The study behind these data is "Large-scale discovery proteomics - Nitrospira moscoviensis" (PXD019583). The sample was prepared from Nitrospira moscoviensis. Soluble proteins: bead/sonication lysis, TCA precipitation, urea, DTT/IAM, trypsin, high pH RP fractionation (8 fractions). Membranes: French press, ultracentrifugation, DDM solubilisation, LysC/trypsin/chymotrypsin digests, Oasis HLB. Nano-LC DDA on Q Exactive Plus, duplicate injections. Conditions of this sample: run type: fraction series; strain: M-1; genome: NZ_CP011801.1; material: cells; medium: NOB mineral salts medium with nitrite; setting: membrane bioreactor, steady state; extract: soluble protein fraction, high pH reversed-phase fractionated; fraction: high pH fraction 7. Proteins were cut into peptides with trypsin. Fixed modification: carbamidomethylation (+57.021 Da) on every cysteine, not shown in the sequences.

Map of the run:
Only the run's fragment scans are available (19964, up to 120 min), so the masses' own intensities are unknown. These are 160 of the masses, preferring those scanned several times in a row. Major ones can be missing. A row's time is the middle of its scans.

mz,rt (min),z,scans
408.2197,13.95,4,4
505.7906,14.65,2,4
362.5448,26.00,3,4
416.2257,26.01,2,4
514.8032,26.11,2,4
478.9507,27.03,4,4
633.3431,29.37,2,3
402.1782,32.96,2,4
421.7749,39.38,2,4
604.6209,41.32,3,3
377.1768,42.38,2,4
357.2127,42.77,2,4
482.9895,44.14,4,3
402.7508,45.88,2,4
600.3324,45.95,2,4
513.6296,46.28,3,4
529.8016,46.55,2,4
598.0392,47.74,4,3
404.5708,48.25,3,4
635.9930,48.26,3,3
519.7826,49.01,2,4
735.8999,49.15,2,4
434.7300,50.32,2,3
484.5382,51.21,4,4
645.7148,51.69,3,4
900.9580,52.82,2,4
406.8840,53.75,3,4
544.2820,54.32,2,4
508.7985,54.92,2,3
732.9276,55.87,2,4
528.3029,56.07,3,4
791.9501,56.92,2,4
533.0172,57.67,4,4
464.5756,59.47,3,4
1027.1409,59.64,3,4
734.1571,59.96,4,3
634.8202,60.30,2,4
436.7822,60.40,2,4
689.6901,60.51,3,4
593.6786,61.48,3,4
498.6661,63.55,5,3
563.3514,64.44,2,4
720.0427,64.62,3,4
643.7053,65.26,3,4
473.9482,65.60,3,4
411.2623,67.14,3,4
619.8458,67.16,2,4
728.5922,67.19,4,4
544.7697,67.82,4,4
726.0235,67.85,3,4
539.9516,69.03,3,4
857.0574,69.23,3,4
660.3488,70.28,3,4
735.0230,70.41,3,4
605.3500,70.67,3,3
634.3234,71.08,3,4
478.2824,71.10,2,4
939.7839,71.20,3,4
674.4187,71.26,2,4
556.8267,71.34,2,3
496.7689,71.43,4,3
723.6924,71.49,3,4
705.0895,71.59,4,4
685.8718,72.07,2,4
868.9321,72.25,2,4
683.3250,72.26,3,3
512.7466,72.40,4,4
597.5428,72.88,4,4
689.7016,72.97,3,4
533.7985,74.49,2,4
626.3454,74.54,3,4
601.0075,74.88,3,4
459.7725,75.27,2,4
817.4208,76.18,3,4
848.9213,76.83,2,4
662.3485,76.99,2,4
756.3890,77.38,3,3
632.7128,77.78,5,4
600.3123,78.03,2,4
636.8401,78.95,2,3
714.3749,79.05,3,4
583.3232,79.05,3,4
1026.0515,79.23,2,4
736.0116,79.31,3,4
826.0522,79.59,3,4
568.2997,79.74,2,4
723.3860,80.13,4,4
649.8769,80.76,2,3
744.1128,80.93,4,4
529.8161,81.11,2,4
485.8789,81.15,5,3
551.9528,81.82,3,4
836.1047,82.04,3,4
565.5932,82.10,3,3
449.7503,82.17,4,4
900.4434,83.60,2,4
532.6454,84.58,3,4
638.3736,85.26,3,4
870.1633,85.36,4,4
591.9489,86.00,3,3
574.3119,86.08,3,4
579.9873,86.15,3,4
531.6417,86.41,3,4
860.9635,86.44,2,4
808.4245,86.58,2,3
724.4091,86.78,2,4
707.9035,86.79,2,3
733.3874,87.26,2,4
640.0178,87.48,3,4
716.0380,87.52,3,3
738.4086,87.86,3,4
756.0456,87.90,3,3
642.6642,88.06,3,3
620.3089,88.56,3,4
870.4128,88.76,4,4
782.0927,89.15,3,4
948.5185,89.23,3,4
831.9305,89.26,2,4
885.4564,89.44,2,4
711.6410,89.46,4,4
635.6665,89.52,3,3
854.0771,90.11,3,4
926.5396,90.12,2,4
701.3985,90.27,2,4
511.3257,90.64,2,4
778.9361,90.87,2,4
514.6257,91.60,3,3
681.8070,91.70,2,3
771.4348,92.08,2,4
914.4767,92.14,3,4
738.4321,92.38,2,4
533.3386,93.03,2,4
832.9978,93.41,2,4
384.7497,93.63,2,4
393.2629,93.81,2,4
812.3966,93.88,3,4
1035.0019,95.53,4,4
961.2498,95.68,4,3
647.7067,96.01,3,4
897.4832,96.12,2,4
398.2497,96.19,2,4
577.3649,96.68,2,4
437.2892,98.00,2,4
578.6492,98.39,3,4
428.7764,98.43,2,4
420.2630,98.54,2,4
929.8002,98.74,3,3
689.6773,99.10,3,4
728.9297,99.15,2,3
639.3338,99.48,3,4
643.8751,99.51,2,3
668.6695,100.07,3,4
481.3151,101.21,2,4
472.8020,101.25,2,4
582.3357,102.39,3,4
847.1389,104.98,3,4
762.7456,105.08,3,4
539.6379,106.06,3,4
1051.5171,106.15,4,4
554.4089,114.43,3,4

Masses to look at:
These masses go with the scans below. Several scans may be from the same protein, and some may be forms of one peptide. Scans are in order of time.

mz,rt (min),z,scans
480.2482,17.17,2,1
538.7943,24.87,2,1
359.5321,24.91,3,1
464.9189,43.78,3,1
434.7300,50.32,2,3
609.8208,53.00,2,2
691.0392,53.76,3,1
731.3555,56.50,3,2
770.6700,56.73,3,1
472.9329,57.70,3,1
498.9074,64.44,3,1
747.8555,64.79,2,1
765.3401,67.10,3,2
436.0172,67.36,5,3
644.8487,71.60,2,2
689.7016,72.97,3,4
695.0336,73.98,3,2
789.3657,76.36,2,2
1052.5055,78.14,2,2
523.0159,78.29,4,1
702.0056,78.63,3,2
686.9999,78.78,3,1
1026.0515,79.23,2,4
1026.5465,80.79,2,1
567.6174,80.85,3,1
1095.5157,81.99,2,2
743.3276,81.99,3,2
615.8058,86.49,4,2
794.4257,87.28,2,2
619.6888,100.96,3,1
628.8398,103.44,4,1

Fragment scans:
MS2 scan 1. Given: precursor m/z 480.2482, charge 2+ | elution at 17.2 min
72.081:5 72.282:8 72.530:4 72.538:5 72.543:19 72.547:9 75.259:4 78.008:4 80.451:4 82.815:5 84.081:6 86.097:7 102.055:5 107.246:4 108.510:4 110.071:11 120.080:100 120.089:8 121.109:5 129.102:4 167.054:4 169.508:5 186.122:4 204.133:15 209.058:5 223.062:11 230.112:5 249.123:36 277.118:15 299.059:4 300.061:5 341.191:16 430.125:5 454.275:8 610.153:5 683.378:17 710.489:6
Identified fragments:
y2 +GK: 204.13
y3 +H: 341.19
y4 +I: 454.28
y6 +TQ: 683.38
b2 +FE: 277.12
y1-18: 129.10
y2-18: 186.12
a2: 249.12
int(TQ): 230.11
immonium K-17: 84.08
immonium L/I: 86.10
immonium E: 102.06
immonium H: 110.07
immonium F: 120.08
Candidate peptides:
1. FETQIHGK - 0.98
From: Putative Nitrite oxidoreductase, beta subunit (NITMOv2_4533, A0A0K2GJX9)

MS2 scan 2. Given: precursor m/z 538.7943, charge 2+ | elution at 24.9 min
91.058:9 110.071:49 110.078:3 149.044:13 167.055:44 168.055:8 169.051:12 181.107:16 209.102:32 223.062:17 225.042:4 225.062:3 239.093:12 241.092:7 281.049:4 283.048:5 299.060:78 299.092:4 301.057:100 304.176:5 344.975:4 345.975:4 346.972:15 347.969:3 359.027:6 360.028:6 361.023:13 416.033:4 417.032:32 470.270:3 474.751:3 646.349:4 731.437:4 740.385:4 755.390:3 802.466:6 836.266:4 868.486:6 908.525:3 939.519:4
Identified fragments: none
Candidate peptides: no reliable match

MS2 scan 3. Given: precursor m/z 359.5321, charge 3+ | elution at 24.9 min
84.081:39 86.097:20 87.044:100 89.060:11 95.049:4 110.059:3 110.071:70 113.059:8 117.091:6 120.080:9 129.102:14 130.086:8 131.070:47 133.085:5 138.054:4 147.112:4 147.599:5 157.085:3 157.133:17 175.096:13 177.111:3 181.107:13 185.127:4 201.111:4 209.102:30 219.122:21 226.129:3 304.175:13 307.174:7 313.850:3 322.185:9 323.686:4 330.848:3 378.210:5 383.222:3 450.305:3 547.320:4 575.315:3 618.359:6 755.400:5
Identified fragments: none
Candidate peptides: unassigned

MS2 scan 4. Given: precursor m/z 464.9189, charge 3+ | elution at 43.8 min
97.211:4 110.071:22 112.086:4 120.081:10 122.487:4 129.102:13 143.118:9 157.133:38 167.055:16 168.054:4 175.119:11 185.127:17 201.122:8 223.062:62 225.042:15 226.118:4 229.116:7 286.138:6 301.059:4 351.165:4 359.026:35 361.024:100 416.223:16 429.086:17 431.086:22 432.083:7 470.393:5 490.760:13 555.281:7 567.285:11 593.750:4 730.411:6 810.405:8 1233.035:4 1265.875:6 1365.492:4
Identified fragments:
y1 +R: 175.12
y5: 567.29
y7 +DK: 810.41
y9^2 +GI: 490.76
y10^2 +E: 555.28
b2 +AL: 185.13
a2: 157.13
int(VEG): 286.14
immonium R-17: 112.09
immonium F: 120.08
Candidate peptides:
1. ALVEGIDKTGFSR - 0.99
From: Putative Nitrite oxidoreductase, beta subunit (NITMOv2_4533, A0A0K2GJX9)

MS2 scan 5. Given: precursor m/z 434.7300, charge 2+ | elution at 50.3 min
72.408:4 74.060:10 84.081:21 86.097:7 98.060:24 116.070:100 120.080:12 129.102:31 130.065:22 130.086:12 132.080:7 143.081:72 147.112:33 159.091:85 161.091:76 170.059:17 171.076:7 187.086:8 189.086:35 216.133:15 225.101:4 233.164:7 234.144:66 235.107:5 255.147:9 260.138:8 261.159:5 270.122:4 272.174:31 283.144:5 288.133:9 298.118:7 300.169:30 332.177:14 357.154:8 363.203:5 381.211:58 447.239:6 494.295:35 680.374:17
Identified fragments:
y1 +K: 147.11
y2 +S: 234.14
y3 +F: 381.21
y4 +L: 494.30
y5 +W: 680.37
b2 +ST: 189.09
y1-18: 129.10
y1-17: 130.09
y2-18: 216.13
y3-18: 363.20
y5-17^2: 332.18
b2-18: 171.08
b3-18: 357.15
a2: 161.09
int(LF-28): 233.16
int(FS): 235.11
int(TW-28): 260.14
int(LF): 261.16
int(TW-18): 270.12
int(WL-28): 272.17
int(TW): 288.13
int(WL): 300.17
int(WLF): 447.24
immonium T: 74.06
immonium K-17: 84.08
immonium L/I: 86.10
immonium F: 120.08
immonium W: 159.09
Candidate peptides:
1. STWLFSK - 0.99
From: Putative Nitrite oxidoreductase, beta subunit (NITMOv2_4533, A0A0K2GJX9)

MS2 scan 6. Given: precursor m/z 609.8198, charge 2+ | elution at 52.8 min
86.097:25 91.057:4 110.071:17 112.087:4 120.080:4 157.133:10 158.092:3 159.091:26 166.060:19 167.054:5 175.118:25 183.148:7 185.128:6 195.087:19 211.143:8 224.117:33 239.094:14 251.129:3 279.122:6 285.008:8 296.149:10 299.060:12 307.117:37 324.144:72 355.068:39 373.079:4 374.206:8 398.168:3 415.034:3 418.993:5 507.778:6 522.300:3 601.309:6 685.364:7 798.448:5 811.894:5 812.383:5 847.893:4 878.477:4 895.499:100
Identified fragments:
y1 +R: 175.12
y4 +YAI: 522.30
y5 +Y: 685.36
y6 +L: 798.45
y7 +P: 895.50
b2 +WH: 324.14
y1-17: 158.09
y7-17: 878.48
a2: 296.15
precursor-17^2: 601.31
int(AI-28): 157.13
int(PL-28): 183.15
int(AI): 185.13
int(PL): 211.14
int(PLY): 374.21
int(YYA): 398.17
immonium L/I: 86.10
immonium H: 110.07
immonium R-17: 112.09
immonium W: 159.09
Candidate peptides:
1. WHPLYYAIR - 0.99
From: Putative Nitrite oxidoreductase, beta subunit (NITMOv2_4533, A0A0K2GJX9)

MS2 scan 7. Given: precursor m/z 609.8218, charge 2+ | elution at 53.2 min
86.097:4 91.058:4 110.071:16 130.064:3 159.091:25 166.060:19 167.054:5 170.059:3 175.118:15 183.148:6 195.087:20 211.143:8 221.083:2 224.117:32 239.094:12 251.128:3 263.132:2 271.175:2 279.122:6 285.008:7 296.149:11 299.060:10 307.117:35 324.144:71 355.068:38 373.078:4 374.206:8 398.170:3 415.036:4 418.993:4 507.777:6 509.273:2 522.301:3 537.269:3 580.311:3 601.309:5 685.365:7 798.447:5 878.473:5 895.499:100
Same precursor as scan 6 and at about the same time. Recurring here: that scan's b2, y1, y4, y5, y6 and y7.
Identified fragments:
y1 +R: 175.12
y4 +YAI: 522.30
y5 +Y: 685.37
y6 +L: 798.45
y7 +P: 895.50
b2 +WH: 324.14
y2-17: 271.18
y7-17: 878.47
a2: 296.15
precursor-17^2: 601.31
int(PL-28): 183.15
int(PL): 211.14
int(PLY): 374.21
int(YYA): 398.17
int(PLYY): 537.27
immonium L/I: 86.10
immonium H: 110.07
immonium W: 159.09
Candidate peptides:
1. WHPLYYAIR - 0.99
From: Putative Nitrite oxidoreductase, beta subunit (NITMOv2_4533, A0A0K2GJX9)

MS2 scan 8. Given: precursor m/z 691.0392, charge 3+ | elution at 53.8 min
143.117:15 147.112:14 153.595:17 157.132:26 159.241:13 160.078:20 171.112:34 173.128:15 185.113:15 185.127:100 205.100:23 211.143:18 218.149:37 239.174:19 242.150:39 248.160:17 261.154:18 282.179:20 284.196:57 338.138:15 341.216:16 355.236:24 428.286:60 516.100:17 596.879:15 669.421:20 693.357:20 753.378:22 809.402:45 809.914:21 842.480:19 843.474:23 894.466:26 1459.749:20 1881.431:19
Identified fragments:
y1 +K: 147.11
y2 +A: 218.15
y4 +PL: 428.29
y10: 842.48
y17^2: 809.40
y19^2 +AV: 894.47
b2 +IA: 185.13
b3 +V: 284.20
b4 +A: 355.24
a2: 157.13
int(AV-28): 143.12
int(AV): 171.11
int(PL): 211.14
int(AVA): 242.15
int(APL): 282.18
int(AVAV): 341.22
Candidate peptides:
1. IAVAVLAEHMGHGGSAAAPLAK - 0.90
From: Penicillin-binding protein 2 (mrdA, A0A0K2G8K4)

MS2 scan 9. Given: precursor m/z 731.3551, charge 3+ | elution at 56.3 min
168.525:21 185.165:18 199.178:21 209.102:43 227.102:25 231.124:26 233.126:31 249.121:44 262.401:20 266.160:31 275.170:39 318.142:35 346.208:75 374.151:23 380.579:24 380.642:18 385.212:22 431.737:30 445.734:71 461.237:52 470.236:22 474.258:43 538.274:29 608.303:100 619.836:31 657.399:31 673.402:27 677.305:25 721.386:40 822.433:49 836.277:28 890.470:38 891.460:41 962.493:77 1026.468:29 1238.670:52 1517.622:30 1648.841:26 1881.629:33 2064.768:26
Identified fragments:
y3 +GAK: 275.17
y4 +A: 346.21
y5 +D: 461.24
y5^2: 231.12
y6 +F: 608.30
y7 +I: 721.39
y8 +T: 822.43
b2 +KH: 266.16
b4 +HA: 474.26
b8: 890.47
b8^2: 445.73
y10-64: 962.49
b3-18: 385.21
b12-17^2: 677.31
int(HA): 209.10
int(PYG): 318.14
Candidate peptides:
1. KHHAPYGVFEGM(ox)TIFDAGAK - 0.90
From: Putative Nitrite oxidoreductase, beta subunit (NITMOv2_4533, A0A0K2GJX9)

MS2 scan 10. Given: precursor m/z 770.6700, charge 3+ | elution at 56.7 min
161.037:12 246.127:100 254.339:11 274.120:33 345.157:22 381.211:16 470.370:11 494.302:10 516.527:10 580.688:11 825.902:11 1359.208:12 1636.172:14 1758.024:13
Identified fragments:
y3 +FSK: 381.21
y4 +L: 494.30
b2 +CL: 274.12
b3 +A: 345.16
a2: 246.13
Candidate peptides:
1. CLACQTCSM(ox)ADKSTWLFSK - 0.60
From: Putative Nitrite oxidoreductase, beta subunit (NITMOv2_4533, A0A0K2GJX9), if the peptide is right

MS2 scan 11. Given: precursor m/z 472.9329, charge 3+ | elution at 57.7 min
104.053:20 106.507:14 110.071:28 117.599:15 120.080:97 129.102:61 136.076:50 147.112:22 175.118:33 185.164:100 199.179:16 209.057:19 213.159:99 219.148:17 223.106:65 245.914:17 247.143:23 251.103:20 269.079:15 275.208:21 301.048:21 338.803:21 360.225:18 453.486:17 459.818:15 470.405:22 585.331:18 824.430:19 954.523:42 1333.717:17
Identified fragments:
y1 +K: 147.11
y2 +K: 275.21
y4 +YF: 585.33
y7 +IQQ: 954.52
b2 +IV: 213.16
y1-18: 129.10
y6-17: 824.43
a2: 185.16
int(SY-28): 223.11
int(SY): 251.10
immonium F: 120.08
immonium Y: 136.08
Candidate peptides:
1. IVSYIQQYFKK - 0.99
From: Uncharacterized protein (NITMOv2_4502, A0A0K2GIW1)

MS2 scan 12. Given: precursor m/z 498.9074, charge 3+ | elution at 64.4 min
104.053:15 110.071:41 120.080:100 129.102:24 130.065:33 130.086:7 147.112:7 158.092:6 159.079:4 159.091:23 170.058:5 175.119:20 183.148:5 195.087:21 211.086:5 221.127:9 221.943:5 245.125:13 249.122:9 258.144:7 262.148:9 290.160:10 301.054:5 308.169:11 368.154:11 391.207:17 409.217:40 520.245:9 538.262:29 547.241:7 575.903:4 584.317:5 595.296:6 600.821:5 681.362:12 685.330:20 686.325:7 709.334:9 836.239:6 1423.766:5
Identified fragments:
y1 +R: 175.12
y2 +S: 262.15
y4 +EF: 538.26
y5 +F: 685.33
b2 +HG: 195.09
b3 +I: 308.17
b4 +T: 409.22
b5 +W: 595.30
b6 +N: 709.33
y1-17: 158.09
y2-17: 245.13
y4-18: 520.25
b3-18: 290.16
b4-18: 391.21
int(TF-28): 221.13
int(TF): 249.12
immonium H: 110.07
immonium F: 120.08
immonium W: 159.09
Candidate peptides:
1. HGITWNTFEFSR - 0.99
From: Uncharacterized protein (NITMOv2_4502, A0A0K2GIW1)

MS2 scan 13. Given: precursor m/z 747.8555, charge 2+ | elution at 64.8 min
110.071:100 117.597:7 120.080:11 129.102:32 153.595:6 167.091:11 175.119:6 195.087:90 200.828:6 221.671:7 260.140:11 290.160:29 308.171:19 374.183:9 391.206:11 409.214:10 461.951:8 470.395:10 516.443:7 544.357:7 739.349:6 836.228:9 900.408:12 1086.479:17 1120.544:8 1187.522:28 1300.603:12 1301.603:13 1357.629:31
The same neutral mass as scan 12, in a different charge state and at about the same time. Shared peaks include scan 12's b2, b3, b4 and y1.
Identified fragments:
y1 +R: 175.12
y7: 900.41
y9 +TW: 1187.52
y10 +I: 1300.60
y11 +G: 1357.63
b2 +HG: 195.09
b3 +I: 308.17
b4 +T: 409.21
b9: 1086.48
b3-18: 290.16
b4-18: 391.21
a2: 167.09
precursor-17^2: 739.35
immonium H: 110.07
immonium F: 120.08
y10 13C: 1301.60
Candidate peptides:
1. HGITWNTFEFSR - 0.99
From: Uncharacterized protein (NITMOv2_4502, A0A0K2GIW1)

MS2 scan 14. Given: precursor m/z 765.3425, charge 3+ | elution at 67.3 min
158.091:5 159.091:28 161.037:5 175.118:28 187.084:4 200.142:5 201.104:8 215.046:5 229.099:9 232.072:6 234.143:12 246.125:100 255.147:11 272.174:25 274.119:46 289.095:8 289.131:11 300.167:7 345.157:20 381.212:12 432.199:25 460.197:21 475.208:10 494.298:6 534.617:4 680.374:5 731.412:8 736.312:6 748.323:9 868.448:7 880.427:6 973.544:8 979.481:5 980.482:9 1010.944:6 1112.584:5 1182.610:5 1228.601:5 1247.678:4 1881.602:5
Compared with scan 5, this peptide measures about 1425.56 Da heavier. The peaks in common include that scan's y2, y3, y4 and y5.
Identified fragments:
y2 +SK: 234.14
y3 +F: 381.21
y4 +L: 494.30
y5 +W: 680.37
y7 +ST: 868.45
y10 +ADK: 1182.61
y17^2: 1010.94
b2 +CL: 274.12
b3 +A: 345.16
a2: 246.13
int(AC): 232.07
int(WL-28): 272.17
int(CQ): 289.10
int(WL): 300.17
immonium W: 159.09
Candidate peptides:
1. CLACQTCSMADKSTWLFSK - 0.90
From: Putative Nitrite oxidoreductase, beta subunit (NITMOv2_4533, A0A0K2GJX9)

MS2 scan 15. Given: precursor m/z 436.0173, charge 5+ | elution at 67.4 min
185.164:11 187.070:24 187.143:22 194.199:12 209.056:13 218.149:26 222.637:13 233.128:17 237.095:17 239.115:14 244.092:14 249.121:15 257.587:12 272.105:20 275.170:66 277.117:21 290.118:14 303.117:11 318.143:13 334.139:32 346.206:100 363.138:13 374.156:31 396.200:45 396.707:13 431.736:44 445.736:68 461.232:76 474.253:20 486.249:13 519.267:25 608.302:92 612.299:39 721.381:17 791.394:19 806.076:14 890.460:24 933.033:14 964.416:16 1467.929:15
Against scan 9, this peptide measures about 15.99 Da lighter. The peaks in common include that scan's b4, b8, b8^2, y3, y4, y5, y6 and y7.
Identified fragments:
y2 +AK: 218.15
y3 +G: 275.17
y4 +A: 346.21
y5 +D: 461.23
y6 +F: 608.30
y7 +I: 721.38
b4: 474.25
b7 +PYG: 791.39
b7^2: 396.20
b8 +V: 890.46
b8^2: 445.74
b9^2 +F: 519.27
b11^2 +EG: 612.30
int(EG): 187.07
int(DAG): 244.09
int(FE-28): 249.12
int(GMT-18): 272.11
int(FE): 277.12
int(GMT): 290.12
int(PYG): 318.14
int(FEG): 334.14
Candidate peptides:
1. KHHAPYGVFEGMTIFDAGAK - 0.99
From: Putative Nitrite oxidoreductase, beta subunit (NITMOv2_4533, A0A0K2GJX9)

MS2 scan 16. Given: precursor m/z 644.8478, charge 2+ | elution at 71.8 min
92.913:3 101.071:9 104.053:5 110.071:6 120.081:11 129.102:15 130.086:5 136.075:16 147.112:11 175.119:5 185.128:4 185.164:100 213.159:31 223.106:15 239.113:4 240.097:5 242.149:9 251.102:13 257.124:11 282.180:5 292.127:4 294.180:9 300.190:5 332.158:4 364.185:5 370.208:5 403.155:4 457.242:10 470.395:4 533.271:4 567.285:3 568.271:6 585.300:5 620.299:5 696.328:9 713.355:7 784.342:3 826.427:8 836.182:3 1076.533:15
Against scan 11, this peptide measures about 128.10 Da lighter. The peaks in common include that scan's b2 and y1. Shifted by that mass: that scan's y4 to 457.24 (y3 here).
Identified fragments:
y1 +K: 147.11
y2 +F: 294.18
y3 +Y: 457.24
y4 +Q: 585.30
y5 +Q: 713.36
y8 +SYI: 1076.53
b2 +IV: 213.16
b3 +S: 300.19
y1-18: 129.10
y1-17: 130.09
y4-17: 568.27
y5-17: 696.33
b3-18: 282.18
a2: 185.16
int(SY-28): 223.11
int(IQ): 242.15
int(SY): 251.10
int(QQ): 257.12
int(QY): 292.13
int(SYI): 364.19
int(IQQ): 370.21
int(YIQQ): 533.27
immonium Q: 101.07
immonium F: 120.08
immonium Y: 136.08
Candidate peptides:
1. IVSYIQQYFK - 0.99
From: Uncharacterized protein (NITMOv2_4502, A0A0K2GIW1)

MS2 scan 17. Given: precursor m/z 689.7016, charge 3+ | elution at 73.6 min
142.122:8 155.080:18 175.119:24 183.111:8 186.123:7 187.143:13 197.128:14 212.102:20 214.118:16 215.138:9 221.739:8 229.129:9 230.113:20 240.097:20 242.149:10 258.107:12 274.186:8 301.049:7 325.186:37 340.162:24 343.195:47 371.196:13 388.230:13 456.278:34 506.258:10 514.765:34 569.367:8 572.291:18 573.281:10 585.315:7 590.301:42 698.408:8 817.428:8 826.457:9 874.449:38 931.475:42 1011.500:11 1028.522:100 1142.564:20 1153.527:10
Identified fragments:
y1 +R: 175.12
y2 +V: 274.19
y3 +N: 388.23
y4 +W(ox): 590.30
y6 +QV: 817.43
y7 +G: 874.45
y8 +G: 931.48
y9 +P: 1028.52
y9^2: 514.77
y10 +N: 1142.56
b2 +IT: 215.14
b3 +Q: 343.20
b4 +L: 456.28
b5 +I: 569.37
b6 +E: 698.41
b7 +Q: 826.46
y4-18: 572.29
y4-17: 573.28
y9-17: 1011.50
b2-18: 197.13
b3-18: 325.19
a2: 187.14
int(PG): 155.08
int(VN-28): 186.12
int(NP): 212.10
int(VN): 214.12
int(TQ): 230.11
int(EQ-18): 240.10
int(QL): 242.15
int(EQ): 258.11
int(PGGQ): 340.16
Candidate peptides:
1. ITQLIEQVNPGGQVW(ox)NVR - 0.90
From: Putative Nitrite oxidoreductase, beta subunit (NITMOv2_4533, A0A0K2GJX9)

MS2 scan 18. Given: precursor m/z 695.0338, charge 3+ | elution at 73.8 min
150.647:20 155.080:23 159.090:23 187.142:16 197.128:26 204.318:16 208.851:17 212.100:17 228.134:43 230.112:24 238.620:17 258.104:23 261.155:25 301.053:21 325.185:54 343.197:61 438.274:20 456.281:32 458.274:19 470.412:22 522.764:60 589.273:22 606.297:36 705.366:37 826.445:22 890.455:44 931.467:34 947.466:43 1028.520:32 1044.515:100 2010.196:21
Identified fragments:
y4: 606.30
y5 +V: 705.37
y8 +GGQ: 947.47
y9 +P: 1044.52
y9^2: 522.76
b3 +ITQ: 343.20
b4 +L: 456.28
y4-17: 589.27
b2-18: 197.13
b3-18: 325.19
b4-18: 438.27
a2: 187.14
int(PG): 155.08
int(QV): 228.13
int(TQ): 230.11
immonium W: 159.09
Candidate peptides:
1. ITQLIEQVNPGGQVW(diox)NVR - 0.35
From: Putative Nitrite oxidoreductase, beta subunit (NITMOv2_4533, A0A0K2GJX9), if the peptide is right

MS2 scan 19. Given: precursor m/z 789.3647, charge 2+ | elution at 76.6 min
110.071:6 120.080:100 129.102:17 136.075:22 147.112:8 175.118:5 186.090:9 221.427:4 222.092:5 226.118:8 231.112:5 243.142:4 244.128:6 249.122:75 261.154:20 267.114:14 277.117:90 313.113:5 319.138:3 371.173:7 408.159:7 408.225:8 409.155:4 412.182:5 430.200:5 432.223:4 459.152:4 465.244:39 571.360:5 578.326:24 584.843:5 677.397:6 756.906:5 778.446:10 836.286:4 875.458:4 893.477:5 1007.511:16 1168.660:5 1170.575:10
Identified fragments:
y1 +K: 147.11
y2 +N: 261.15
y3 +F: 408.23
y4 +G: 465.24
y5 +L: 578.33
y6 +V: 677.40
y7 +T: 778.45
y8 +D: 893.48
y9 +N: 1007.51
y10 +Y: 1170.58
b2 +FE: 277.12
b3 +M: 408.16
y1-18: 129.10
y2-18: 243.14
y2-17: 244.13
y8-18: 875.46
a2: 249.12
int(GFN): 319.14
int(MYN): 409.16
int(LGFN): 432.22
immonium F: 120.08
immonium Y: 136.08
Candidate peptides:
1. FEMYNDTVLGFNK - 0.99
From: Putative Nitrite oxidoreductase, beta subunit (NITMOv2_4533, A0A0K2GJX9)

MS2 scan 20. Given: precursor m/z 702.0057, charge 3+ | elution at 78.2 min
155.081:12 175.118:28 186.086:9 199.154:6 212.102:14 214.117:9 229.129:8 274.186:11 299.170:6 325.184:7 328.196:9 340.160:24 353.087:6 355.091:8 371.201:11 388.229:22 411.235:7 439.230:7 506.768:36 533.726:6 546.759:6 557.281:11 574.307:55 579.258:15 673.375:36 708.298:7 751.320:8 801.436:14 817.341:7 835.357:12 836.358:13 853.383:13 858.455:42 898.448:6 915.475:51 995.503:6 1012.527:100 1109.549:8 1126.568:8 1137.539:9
Relative to scan 17, the neutral mass is about 36.91 Da heavier. Recurring here: scan 17's y1, y2 and y3.
Identified fragments:
y1 +R: 175.12
y2 +V: 274.19
y3 +N: 388.23
y4 +W: 574.31
y5 +V: 673.38
y6 +Q: 801.44
y7 +G: 858.46
y8 +G: 915.48
y9 +P: 1012.53
y9^2: 506.77
y10 +N: 1126.57
b6: 751.32
y3-17: 371.20
y4-17: 557.28
y8-17: 898.45
y9-17: 995.50
y10-17: 1109.55
b3-18: 325.18
int(PG): 155.08
int(GQ): 186.09
int(NP): 212.10
int(VN): 214.12
int(PGGQ): 340.16
int(QVNP): 439.23
Candidate peptides:
1. ITQLIEQVNPGGQVWNVR + an iron(III) ion in place of three protons (+52.911 Da) (site open) - 0.90
From: Putative Nitrite oxidoreductase, beta subunit (NITMOv2_4533, A0A0K2GJX9)

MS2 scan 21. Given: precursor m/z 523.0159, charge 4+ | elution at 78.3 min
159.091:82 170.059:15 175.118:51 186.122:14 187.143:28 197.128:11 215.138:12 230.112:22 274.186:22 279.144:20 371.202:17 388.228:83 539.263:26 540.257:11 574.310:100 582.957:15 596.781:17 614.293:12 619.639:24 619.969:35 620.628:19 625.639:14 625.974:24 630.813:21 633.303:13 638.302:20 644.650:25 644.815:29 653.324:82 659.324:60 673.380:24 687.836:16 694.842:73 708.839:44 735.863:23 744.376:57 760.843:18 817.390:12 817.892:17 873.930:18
Relative to scan 20, this peptide measures about 14.96 Da lighter. Recurring here: that scan's y1, y2, y3, y4 and y5.
Identified fragments:
y1 +R: 175.12
y2 +V: 274.19
y3 +N: 388.23
y4 +W: 574.31
y5 +V: 673.38
y13^2: 760.84
y14^2 +I: 817.39
y15^2 +L: 873.93
b2 +IT: 215.14
y3-17: 371.20
y4-17^2: 279.14
b2-18: 197.13
a2: 187.14
int(TQ): 230.11
immonium W: 159.09
y14^2 13C: 817.89
Candidate peptides:
1. ITQLIEQVNPGGQVWNVR with a calcium ion in place of two protons (+37.947 Da); the site is not settled - 0.90
From: Putative Nitrite oxidoreductase, beta subunit (NITMOv2_4533, A0A0K2GJX9)

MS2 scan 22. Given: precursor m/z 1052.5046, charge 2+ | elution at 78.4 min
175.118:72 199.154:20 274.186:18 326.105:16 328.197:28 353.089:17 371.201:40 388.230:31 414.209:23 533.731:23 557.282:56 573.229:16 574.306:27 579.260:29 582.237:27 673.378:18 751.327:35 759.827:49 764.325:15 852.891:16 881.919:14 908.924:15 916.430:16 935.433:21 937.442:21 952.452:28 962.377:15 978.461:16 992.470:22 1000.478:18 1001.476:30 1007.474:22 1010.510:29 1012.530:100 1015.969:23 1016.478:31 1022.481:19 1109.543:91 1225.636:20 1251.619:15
Same neutral mass as scan 20, in a different charge state and at about the same time. The peaks in common include that scan's b6, y1, y2, y3, y4, y5 and y9.
Identified fragments:
y1 +R: 175.12
y2 +V: 274.19
y3 +N: 388.23
y4 +W: 574.31
y5 +V: 673.38
y9: 1012.53
y11 +VN: 1225.64
b6: 751.33
b8 +QV: 978.46
y3-17: 371.20
y4-17: 557.28
y10-17: 1109.54
y13-17^2: 759.83
Candidate peptides:
1. ITQLIEQVNPGGQVWNVR, carrying an iron(III) ion in place of three protons (+52.911 Da) at an undetermined site - 0.90
From: Putative Nitrite oxidoreductase, beta subunit (NITMOv2_4533, A0A0K2GJX9)

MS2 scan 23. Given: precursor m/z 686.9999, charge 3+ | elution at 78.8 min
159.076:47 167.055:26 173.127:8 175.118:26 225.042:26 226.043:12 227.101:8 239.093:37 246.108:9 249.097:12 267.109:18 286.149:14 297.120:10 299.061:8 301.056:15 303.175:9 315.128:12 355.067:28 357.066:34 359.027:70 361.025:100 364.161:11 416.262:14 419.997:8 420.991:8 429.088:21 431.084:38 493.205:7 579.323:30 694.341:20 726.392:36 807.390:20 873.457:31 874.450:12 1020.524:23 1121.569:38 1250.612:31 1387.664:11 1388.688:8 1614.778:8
Identified fragments:
y1 +R: 175.12
y2 +Q: 303.18
y3 +L: 416.26
y4 +Y: 579.32
y5 +F: 726.39
y6 +F: 873.46
y7 +F: 1020.52
y8 +T: 1121.57
y9 +E: 1250.61
y10 +H: 1387.66
y10^2: 694.34
y12^2 +PE: 807.39
b2 +TG: 159.08
b3 +S: 246.11
y2-17: 286.15
b4-18: 315.13
int(PE): 227.10
int(EH-18): 249.10
int(EH): 267.11
int(PEH): 364.16
int(PEHE): 493.21
Candidate peptides:
1. TGSSLPEHETFFFYLQR - 0.99
From: Putative Nitrite oxidoreductase, beta subunit (NITMOv2_4533, A0A0K2GJX9)

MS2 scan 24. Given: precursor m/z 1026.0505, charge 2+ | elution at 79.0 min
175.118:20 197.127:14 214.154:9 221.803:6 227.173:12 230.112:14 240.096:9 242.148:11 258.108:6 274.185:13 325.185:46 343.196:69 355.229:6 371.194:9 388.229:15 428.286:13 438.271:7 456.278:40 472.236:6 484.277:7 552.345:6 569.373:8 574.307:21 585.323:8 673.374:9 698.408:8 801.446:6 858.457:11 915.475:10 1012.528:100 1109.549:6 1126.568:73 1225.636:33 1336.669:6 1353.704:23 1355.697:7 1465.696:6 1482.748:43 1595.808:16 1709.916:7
Relative to scan 17, this peptide measures about 16.00 Da lighter. Recurring here: scan 17's b3, b4, b6, y1, y2 and y3. Shifted by that mass: scan 17's y4 to 574.31, y7 to 858.46, y8 to 915.48, y9 to 1012.53, y10 to 1126.57.
Identified fragments:
y1 +R: 175.12
y2 +V: 274.19
y3 +N: 388.23
y4 +W: 574.31
y5 +V: 673.37
y7 +GQ: 858.46
y8 +G: 915.48
y9 +P: 1012.53
y10 +N: 1126.57
y11 +V: 1225.64
y12 +Q: 1353.70
y13 +E: 1482.75
y14 +I: 1595.81
b3 +ITQ: 343.20
b4 +L: 456.28
b6 +IE: 698.41
y10-17: 1109.55
y12-17: 1336.67
y13-17: 1465.70
b2-18: 197.13
b3-18: 325.19
b4-18: 438.27
b5-17: 552.35
a4: 428.29
int(QL-28): 214.15
int(LI): 227.17
int(TQ): 230.11
int(EQ-18): 240.10
int(QL): 242.15
int(EQ): 258.11
int(QLI): 355.23
int(QLIE): 484.28
Candidate peptides:
1. ITQLIEQVNPGGQVWNVR - 0.99
From: Putative Nitrite oxidoreductase, beta subunit (NITMOv2_4533, A0A0K2GJX9)

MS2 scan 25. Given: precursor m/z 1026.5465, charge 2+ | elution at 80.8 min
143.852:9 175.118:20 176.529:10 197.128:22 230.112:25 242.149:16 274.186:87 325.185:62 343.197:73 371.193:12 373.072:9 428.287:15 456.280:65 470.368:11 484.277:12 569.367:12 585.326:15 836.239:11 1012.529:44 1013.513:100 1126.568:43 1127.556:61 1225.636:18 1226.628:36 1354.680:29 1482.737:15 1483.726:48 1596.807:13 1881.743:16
Relative to scan 24, this peptide measures about 0.99 Da heavier. The peaks in common include that scan's b3, b4, y1 and y2. Shifted by that mass: that scan's y9 to 1013.51, y10 to 1127.56, y11 to 1226.63, y12 to 1354.68, y13 to 1483.73.
Identified fragments:
y1 +R: 175.12
y2 +V: 274.19
y9: 1013.51
y10 +N: 1127.56
y11 +V: 1226.63
y12 +Q: 1354.68
y13 +E: 1483.73
y14 +I: 1596.81
b3 +ITQ: 343.20
b4 +L: 456.28
b5 +I: 569.37
b2-18: 197.13
b3-18: 325.19
a4: 428.29
int(TQ): 230.11
int(QL): 242.15
int(IEQ): 371.19
int(QLIE): 484.28
Candidate peptides:
1. ITQLIEQVNPGGQVWN(deam)VR - 0.90
2. ITQLIEQVN(deam)PGGQVWNVR - 0.05
Localization is not certain.
From: Putative Nitrite oxidoreductase, beta subunit (NITMOv2_4533, A0A0K2GJX9)

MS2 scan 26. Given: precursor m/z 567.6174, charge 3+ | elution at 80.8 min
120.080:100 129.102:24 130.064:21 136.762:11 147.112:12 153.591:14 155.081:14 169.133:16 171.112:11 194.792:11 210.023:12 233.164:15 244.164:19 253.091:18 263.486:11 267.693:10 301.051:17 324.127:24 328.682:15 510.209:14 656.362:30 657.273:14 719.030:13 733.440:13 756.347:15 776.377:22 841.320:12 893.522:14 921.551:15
Identified fragments:
y1 +K: 147.11
y2 +P: 244.16
y6: 656.36
y6^2: 328.68
b2 +DH: 253.09
b3 +A: 324.13
b4 +W: 510.21
b5 +F: 657.27
b6 +V: 756.35
y1-18: 129.10
int(VA): 171.11
immonium F: 120.08
Candidate peptides:
1. DHAWFVAFAPVDTPK - 0.99
From: Penicillin-binding protein 2 (mrdA, A0A0K2G8K4)

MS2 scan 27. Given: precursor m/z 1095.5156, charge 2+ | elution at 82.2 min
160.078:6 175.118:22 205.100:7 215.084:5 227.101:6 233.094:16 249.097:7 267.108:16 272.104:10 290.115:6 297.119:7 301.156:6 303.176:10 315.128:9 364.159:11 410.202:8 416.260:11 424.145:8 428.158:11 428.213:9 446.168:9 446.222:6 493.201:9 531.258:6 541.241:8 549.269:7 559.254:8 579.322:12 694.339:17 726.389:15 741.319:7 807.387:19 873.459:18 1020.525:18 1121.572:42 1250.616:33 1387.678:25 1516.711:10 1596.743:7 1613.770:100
Relative to scan 23, the neutral mass is about 131.04 Da heavier. Shared peaks include that scan's y5, y6, y7, y8, y9, y10, y10^2 and y12^2. Shifted by that mass: scan 23's b2 to 290.12 (b3 here).
Identified fragments:
y1 +R: 175.12
y2 +Q: 303.18
y3 +L: 416.26
y4 +Y: 579.32
y5 +F: 726.39
y6 +F: 873.46
y7 +F: 1020.53
y8 +T: 1121.57
y9 +E: 1250.62
y10 +H: 1387.68
y10^2: 694.34
y11 +E: 1516.71
y12 +P: 1613.77
y12^2: 807.39
b2 +MT: 233.09
b3 +G: 290.12
y12-17: 1596.74
b2-18: 215.08
b3-18: 272.10
b5-18: 446.17
b6-18: 559.25
a2: 205.10
int(PE): 227.10
int(EH-18): 249.10
int(EH): 267.11
int(PEH): 364.16
int(PEHE): 493.20
int(PEHETF): 741.32
Candidate peptides:
1. MTGSSLPEHETFFFYLQR - 0.99
From: Putative Nitrite oxidoreductase, beta subunit (NITMOv2_4533, A0A0K2GJX9)

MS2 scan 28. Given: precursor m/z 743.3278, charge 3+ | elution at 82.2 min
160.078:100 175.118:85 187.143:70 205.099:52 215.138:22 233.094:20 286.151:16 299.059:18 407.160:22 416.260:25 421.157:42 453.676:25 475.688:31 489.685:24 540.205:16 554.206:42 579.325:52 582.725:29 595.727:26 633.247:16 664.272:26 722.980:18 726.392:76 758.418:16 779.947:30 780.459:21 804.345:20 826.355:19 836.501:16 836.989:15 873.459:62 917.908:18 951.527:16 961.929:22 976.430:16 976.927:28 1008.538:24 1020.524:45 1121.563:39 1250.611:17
Against scan 27, this peptide measures about 37.94 Da heavier. The peaks in common include scan 27's y1, y3, y4, y5, y6, y7, y8 and y9. Moved by the same mass, divided by the ion's charge: scan 27's y12^2 to 826.36.
Identified fragments:
y1 +R: 175.12
y3 +LQ: 416.26
y4 +Y: 579.33
y5 +F: 726.39
y6 +F: 873.46
y7 +F: 1020.52
y8 +T: 1121.56
y9 +E: 1250.61
y12^2 +PE(ca)H: 826.36
b2 +MT: 233.09
b9^2: 489.69
b10^2 +E: 554.21
y2-17: 286.15
y14-17^2: 917.91
b11-18^2: 595.73
a2: 205.10
Candidate peptides:
1. MTGSSLPEHETFFFYLQR and a calcium ion in place of two protons (+37.947 Da), position not fixed by the fragments - 0.90
From: Putative Nitrite oxidoreductase, beta subunit (NITMOv2_4533, A0A0K2GJX9)

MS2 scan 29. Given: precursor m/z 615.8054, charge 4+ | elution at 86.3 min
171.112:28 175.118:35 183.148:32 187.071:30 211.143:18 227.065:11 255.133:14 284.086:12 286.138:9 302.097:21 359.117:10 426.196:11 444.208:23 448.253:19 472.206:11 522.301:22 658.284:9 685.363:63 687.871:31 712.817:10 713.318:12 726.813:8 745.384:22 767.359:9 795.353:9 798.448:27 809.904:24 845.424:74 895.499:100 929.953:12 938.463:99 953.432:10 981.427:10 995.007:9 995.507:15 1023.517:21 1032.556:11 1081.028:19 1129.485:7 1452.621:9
Relative to scan 7, the neutral mass is about 1241.56 Da heavier. Recurring here: that scan's y1, y4, y5, y6 and y7.
Identified fragments:
y1 +R: 175.12
y4 +YAI: 522.30
y5 +Y: 685.36
y6 +L: 798.45
y7 +P: 895.50
y7^2: 448.25
y8 +H: 1032.56
y10^2 +RW: 687.87
y11^2 +D: 745.38
y12^2 +E: 809.90
y13^2 +A: 845.42
y14^2 +W: 938.46
y15^2 +L: 995.01
y16^2 +G: 1023.52
y17^2 +D: 1081.03
b2 +IG: 171.11
b5 +EDG: 472.21
y14-17^2: 929.95
b9-18: 953.43
a5: 444.21
int(PL-28): 183.15
int(GE): 187.07
int(PL): 211.14
int(GED-18): 284.09
int(DGL): 286.14
int(GED): 302.10
int(GEDG): 359.12
y15^2 13C: 995.51
Candidate peptides:
1. IGEDGLWAEDRWHPLYYAIR - 0.99
From: Putative Nitrite oxidoreductase, beta subunit (NITMOv2_4533, A0A0K2GJX9)

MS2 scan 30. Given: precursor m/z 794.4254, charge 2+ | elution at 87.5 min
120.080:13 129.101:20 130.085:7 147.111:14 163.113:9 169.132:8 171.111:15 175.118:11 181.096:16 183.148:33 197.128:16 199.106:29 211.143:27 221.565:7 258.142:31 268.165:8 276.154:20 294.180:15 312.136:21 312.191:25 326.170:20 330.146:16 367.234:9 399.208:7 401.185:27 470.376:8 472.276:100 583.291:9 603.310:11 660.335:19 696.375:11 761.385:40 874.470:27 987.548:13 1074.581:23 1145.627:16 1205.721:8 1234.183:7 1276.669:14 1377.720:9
Identified fragments:
y1 +K: 147.11
y2 +E: 276.15
y4 +PV: 472.28
y5 +M: 603.31
y6 +G: 660.34
y7 +T: 761.39
y8 +I: 874.47
y9 +L: 987.55
y10 +S: 1074.58
y11 +A: 1145.63
y12 +M: 1276.67
y13 +T: 1377.72
b2 +LP: 211.14
b3 +T: 312.19
y1-18: 129.10
y1-17: 130.09
y2-18: 258.14
b3-18: 294.18
b6-18: 583.29
b7-18: 696.38
a2: 183.15
int(PV-28): 169.13
int(PT-28): 171.11
int(PT-18): 181.10
int(PV): 197.13
int(PT): 199.11
int(PTM-18): 312.14
int(PVE): 326.17
int(PTM): 330.15
int(PTMA): 401.19
Candidate peptides:
1. LPTMASLITGMPVEK - 0.99
From: Uncharacterized protein (NITMOv2_4502, A0A0K2GIW1)

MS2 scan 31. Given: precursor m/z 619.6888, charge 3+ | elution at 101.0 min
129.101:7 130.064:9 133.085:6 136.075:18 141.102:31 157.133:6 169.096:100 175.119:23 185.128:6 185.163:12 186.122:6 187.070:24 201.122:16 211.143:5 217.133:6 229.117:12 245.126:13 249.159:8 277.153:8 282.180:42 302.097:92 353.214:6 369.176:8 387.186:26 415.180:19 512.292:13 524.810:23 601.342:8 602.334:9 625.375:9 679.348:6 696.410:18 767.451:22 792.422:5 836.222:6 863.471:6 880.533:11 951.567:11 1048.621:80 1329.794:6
Identified fragments:
y1 +R: 175.12
y4 +SHL: 512.29
y5 +L: 625.38
y6 +A: 696.41
y7 +A: 767.45
y8 +L: 880.53
y9 +A: 951.57
y10 +P: 1048.62
y10^2: 524.81
y13 +PAL: 1329.79
b2 +AD: 187.07
b3 +D: 302.10
b4 +L: 415.18
a4: 387.19
int(PA-28): 141.10
int(AL-28): 157.13
int(PA): 169.10
int(AL): 185.13
int(LS): 201.12
int(IP): 211.14
int(DL): 229.12
int(IPA): 282.18
int(ALPA): 353.21
Candidate peptides:
1. ADDLIPALPALAALSHLR - 0.99
From: Pyridoxal phosphate homeostasis protein (yggS, A0A0K2G7W8)

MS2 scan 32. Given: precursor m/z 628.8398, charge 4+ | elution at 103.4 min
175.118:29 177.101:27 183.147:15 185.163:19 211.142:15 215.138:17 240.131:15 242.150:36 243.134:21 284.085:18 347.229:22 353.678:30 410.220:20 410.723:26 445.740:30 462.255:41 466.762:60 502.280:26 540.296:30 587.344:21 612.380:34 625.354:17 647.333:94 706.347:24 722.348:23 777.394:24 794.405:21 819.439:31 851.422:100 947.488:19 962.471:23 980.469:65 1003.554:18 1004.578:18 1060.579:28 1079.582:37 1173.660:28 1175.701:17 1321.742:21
Identified fragments:
y3 +SLK: 347.23
y4 +D: 462.26
y6 +GQ: 647.33
y7 +F: 794.41
y8 +G: 851.42
y9 +E: 980.47
b3 +VAA: 242.15
b10: 947.49
b11 +I: 1060.58
b12 +L: 1173.66
int(LE-28): 215.14
int(LE): 243.13
Candidate peptides:
1. VAAPAATEHVILFVLEGFGQDSLK - 0.90
From: Uncharacterized protein (NITMOv2_4502, A0A0K2GIW1)

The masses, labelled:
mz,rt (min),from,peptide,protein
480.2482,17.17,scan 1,FETQIHGK,"Putative Nitrite oxidoreductase, beta subunit (A0A0K2GJX9)"
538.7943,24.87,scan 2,unlabelled,-
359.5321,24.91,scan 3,unlabelled,-
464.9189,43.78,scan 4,ALVEGIDKTGFSR,"Putative Nitrite oxidoreductase, beta subunit (A0A0K2GJX9)"
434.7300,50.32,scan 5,STWLFSK,"Putative Nitrite oxidoreductase, beta subunit (A0A0K2GJX9)"
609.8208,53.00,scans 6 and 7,WHPLYYAIR,"Putative Nitrite oxidoreductase, beta subunit (A0A0K2GJX9)"
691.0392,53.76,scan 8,IAVAVLAEHMGHGGSAAAPLAK,mrdA
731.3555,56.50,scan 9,KHHAPYGVFEGM(ox)TIFDAGAK,"Putative Nitrite oxidoreductase, beta subunit (A0A0K2GJX9)"
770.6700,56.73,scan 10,CLACQTCSM(ox)ADKSTWLFSK (uncertain),"Putative Nitrite oxidoreductase, beta subunit (A0A0K2GJX9), if the peptide is right"
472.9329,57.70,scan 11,IVSYIQQYFKK,Uncharacterized protein (A0A0K2GIW1)
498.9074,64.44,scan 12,HGITWNTFEFSR,Uncharacterized protein (A0A0K2GIW1)
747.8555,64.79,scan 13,HGITWNTFEFSR,Uncharacterized protein (A0A0K2GIW1)
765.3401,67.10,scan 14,CLACQTCSMADKSTWLFSK,"Putative Nitrite oxidoreductase, beta subunit (A0A0K2GJX9)"
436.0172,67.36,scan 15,KHHAPYGVFEGMTIFDAGAK,"Putative Nitrite oxidoreductase, beta subunit (A0A0K2GJX9)"
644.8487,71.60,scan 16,IVSYIQQYFK,Uncharacterized protein (A0A0K2GIW1)
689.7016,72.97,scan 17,ITQLIEQVNPGGQVW(ox)NVR,"Putative Nitrite oxidoreductase, beta subunit (A0A0K2GJX9)"
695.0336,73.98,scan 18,ITQLIEQVNPGGQVW(diox)NVR (only a guess),"Putative Nitrite oxidoreductase, beta subunit (A0A0K2GJX9), if the peptide is right"
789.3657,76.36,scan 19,FEMYNDTVLGFNK,"Putative Nitrite oxidoreductase, beta subunit (A0A0K2GJX9)"
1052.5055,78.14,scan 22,ITQLIEQVNPGGQVWNVR with an iron(III) ion in place of three protons (+52.911 Da); the site is not settled,"Putative Nitrite oxidoreductase, beta subunit (A0A0K2GJX9)"
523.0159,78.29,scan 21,ITQLIEQVNPGGQVWNVR with a calcium ion in place of two protons (+37.947 Da) (unlocalised),"Putative Nitrite oxidoreductase, beta subunit (A0A0K2GJX9)"
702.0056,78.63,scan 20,ITQLIEQVNPGGQVWNVR with an iron(III) ion in place of three protons (+52.911 Da) (unlocalised),"Putative Nitrite oxidoreductase, beta subunit (A0A0K2GJX9)"
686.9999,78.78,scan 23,TGSSLPEHETFFFYLQR,"Putative Nitrite oxidoreductase, beta subunit (A0A0K2GJX9)"
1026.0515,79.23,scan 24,ITQLIEQVNPGGQVWNVR,"Putative Nitrite oxidoreductase, beta subunit (A0A0K2GJX9)"
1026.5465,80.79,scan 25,ITQLIEQVNPGGQVWN(deam)VR (site uncertain),"Putative Nitrite oxidoreductase, beta subunit (A0A0K2GJX9)"
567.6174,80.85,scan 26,DHAWFVAFAPVDTPK,mrdA
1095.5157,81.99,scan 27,MTGSSLPEHETFFFYLQR,"Putative Nitrite oxidoreductase, beta subunit (A0A0K2GJX9)"
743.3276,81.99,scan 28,MTGSSLPEHETFFFYLQR + a calcium ion in place of two protons (+37.947 Da) (site open),"Putative Nitrite oxidoreductase, beta subunit (A0A0K2GJX9)"
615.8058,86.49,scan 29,IGEDGLWAEDRWHPLYYAIR,"Putative Nitrite oxidoreductase, beta subunit (A0A0K2GJX9)"
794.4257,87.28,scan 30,LPTMASLITGMPVEK,Uncharacterized protein (A0A0K2GIW1)
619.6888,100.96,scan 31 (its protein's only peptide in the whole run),ADDLIPALPALAALSHLR,yggS (rests on one peptide)
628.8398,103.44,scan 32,VAAPAATEHVILFVLEGFGQDSLK,Uncharacterized protein (A0A0K2GIW1)

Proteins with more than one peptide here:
- Scans 1, 4, 5, 6, 7, 9, 14, 15, 17, 19, 20, 21, 22, 23, 24, 25, 27, 28 and 29: 11 peptides of Putative Nitrite oxidoreductase, beta subunit (NITMOv2_4533, A0A0K2GJX9). These scans cover residues 35-53, 79-96, 100-119, 149-161, 167-184, 285-304, 383-390 and 392-404 of its 429 residues. Scans 10 and 18 may belong here too.
- Scans 8 and 26: 2 peptides of Penicillin-binding protein 2 (mrdA, A0A0K2G8K4). These scans cover residues 554-590 of its 622 residues.
- Scans 11, 12, 13, 16, 30 and 32: 5 peptides of Uncharacterized protein (NITMOv2_4502, A0A0K2GIW1). These scans cover residues 44-67, 96-122 and 178-188 of its 342 residues.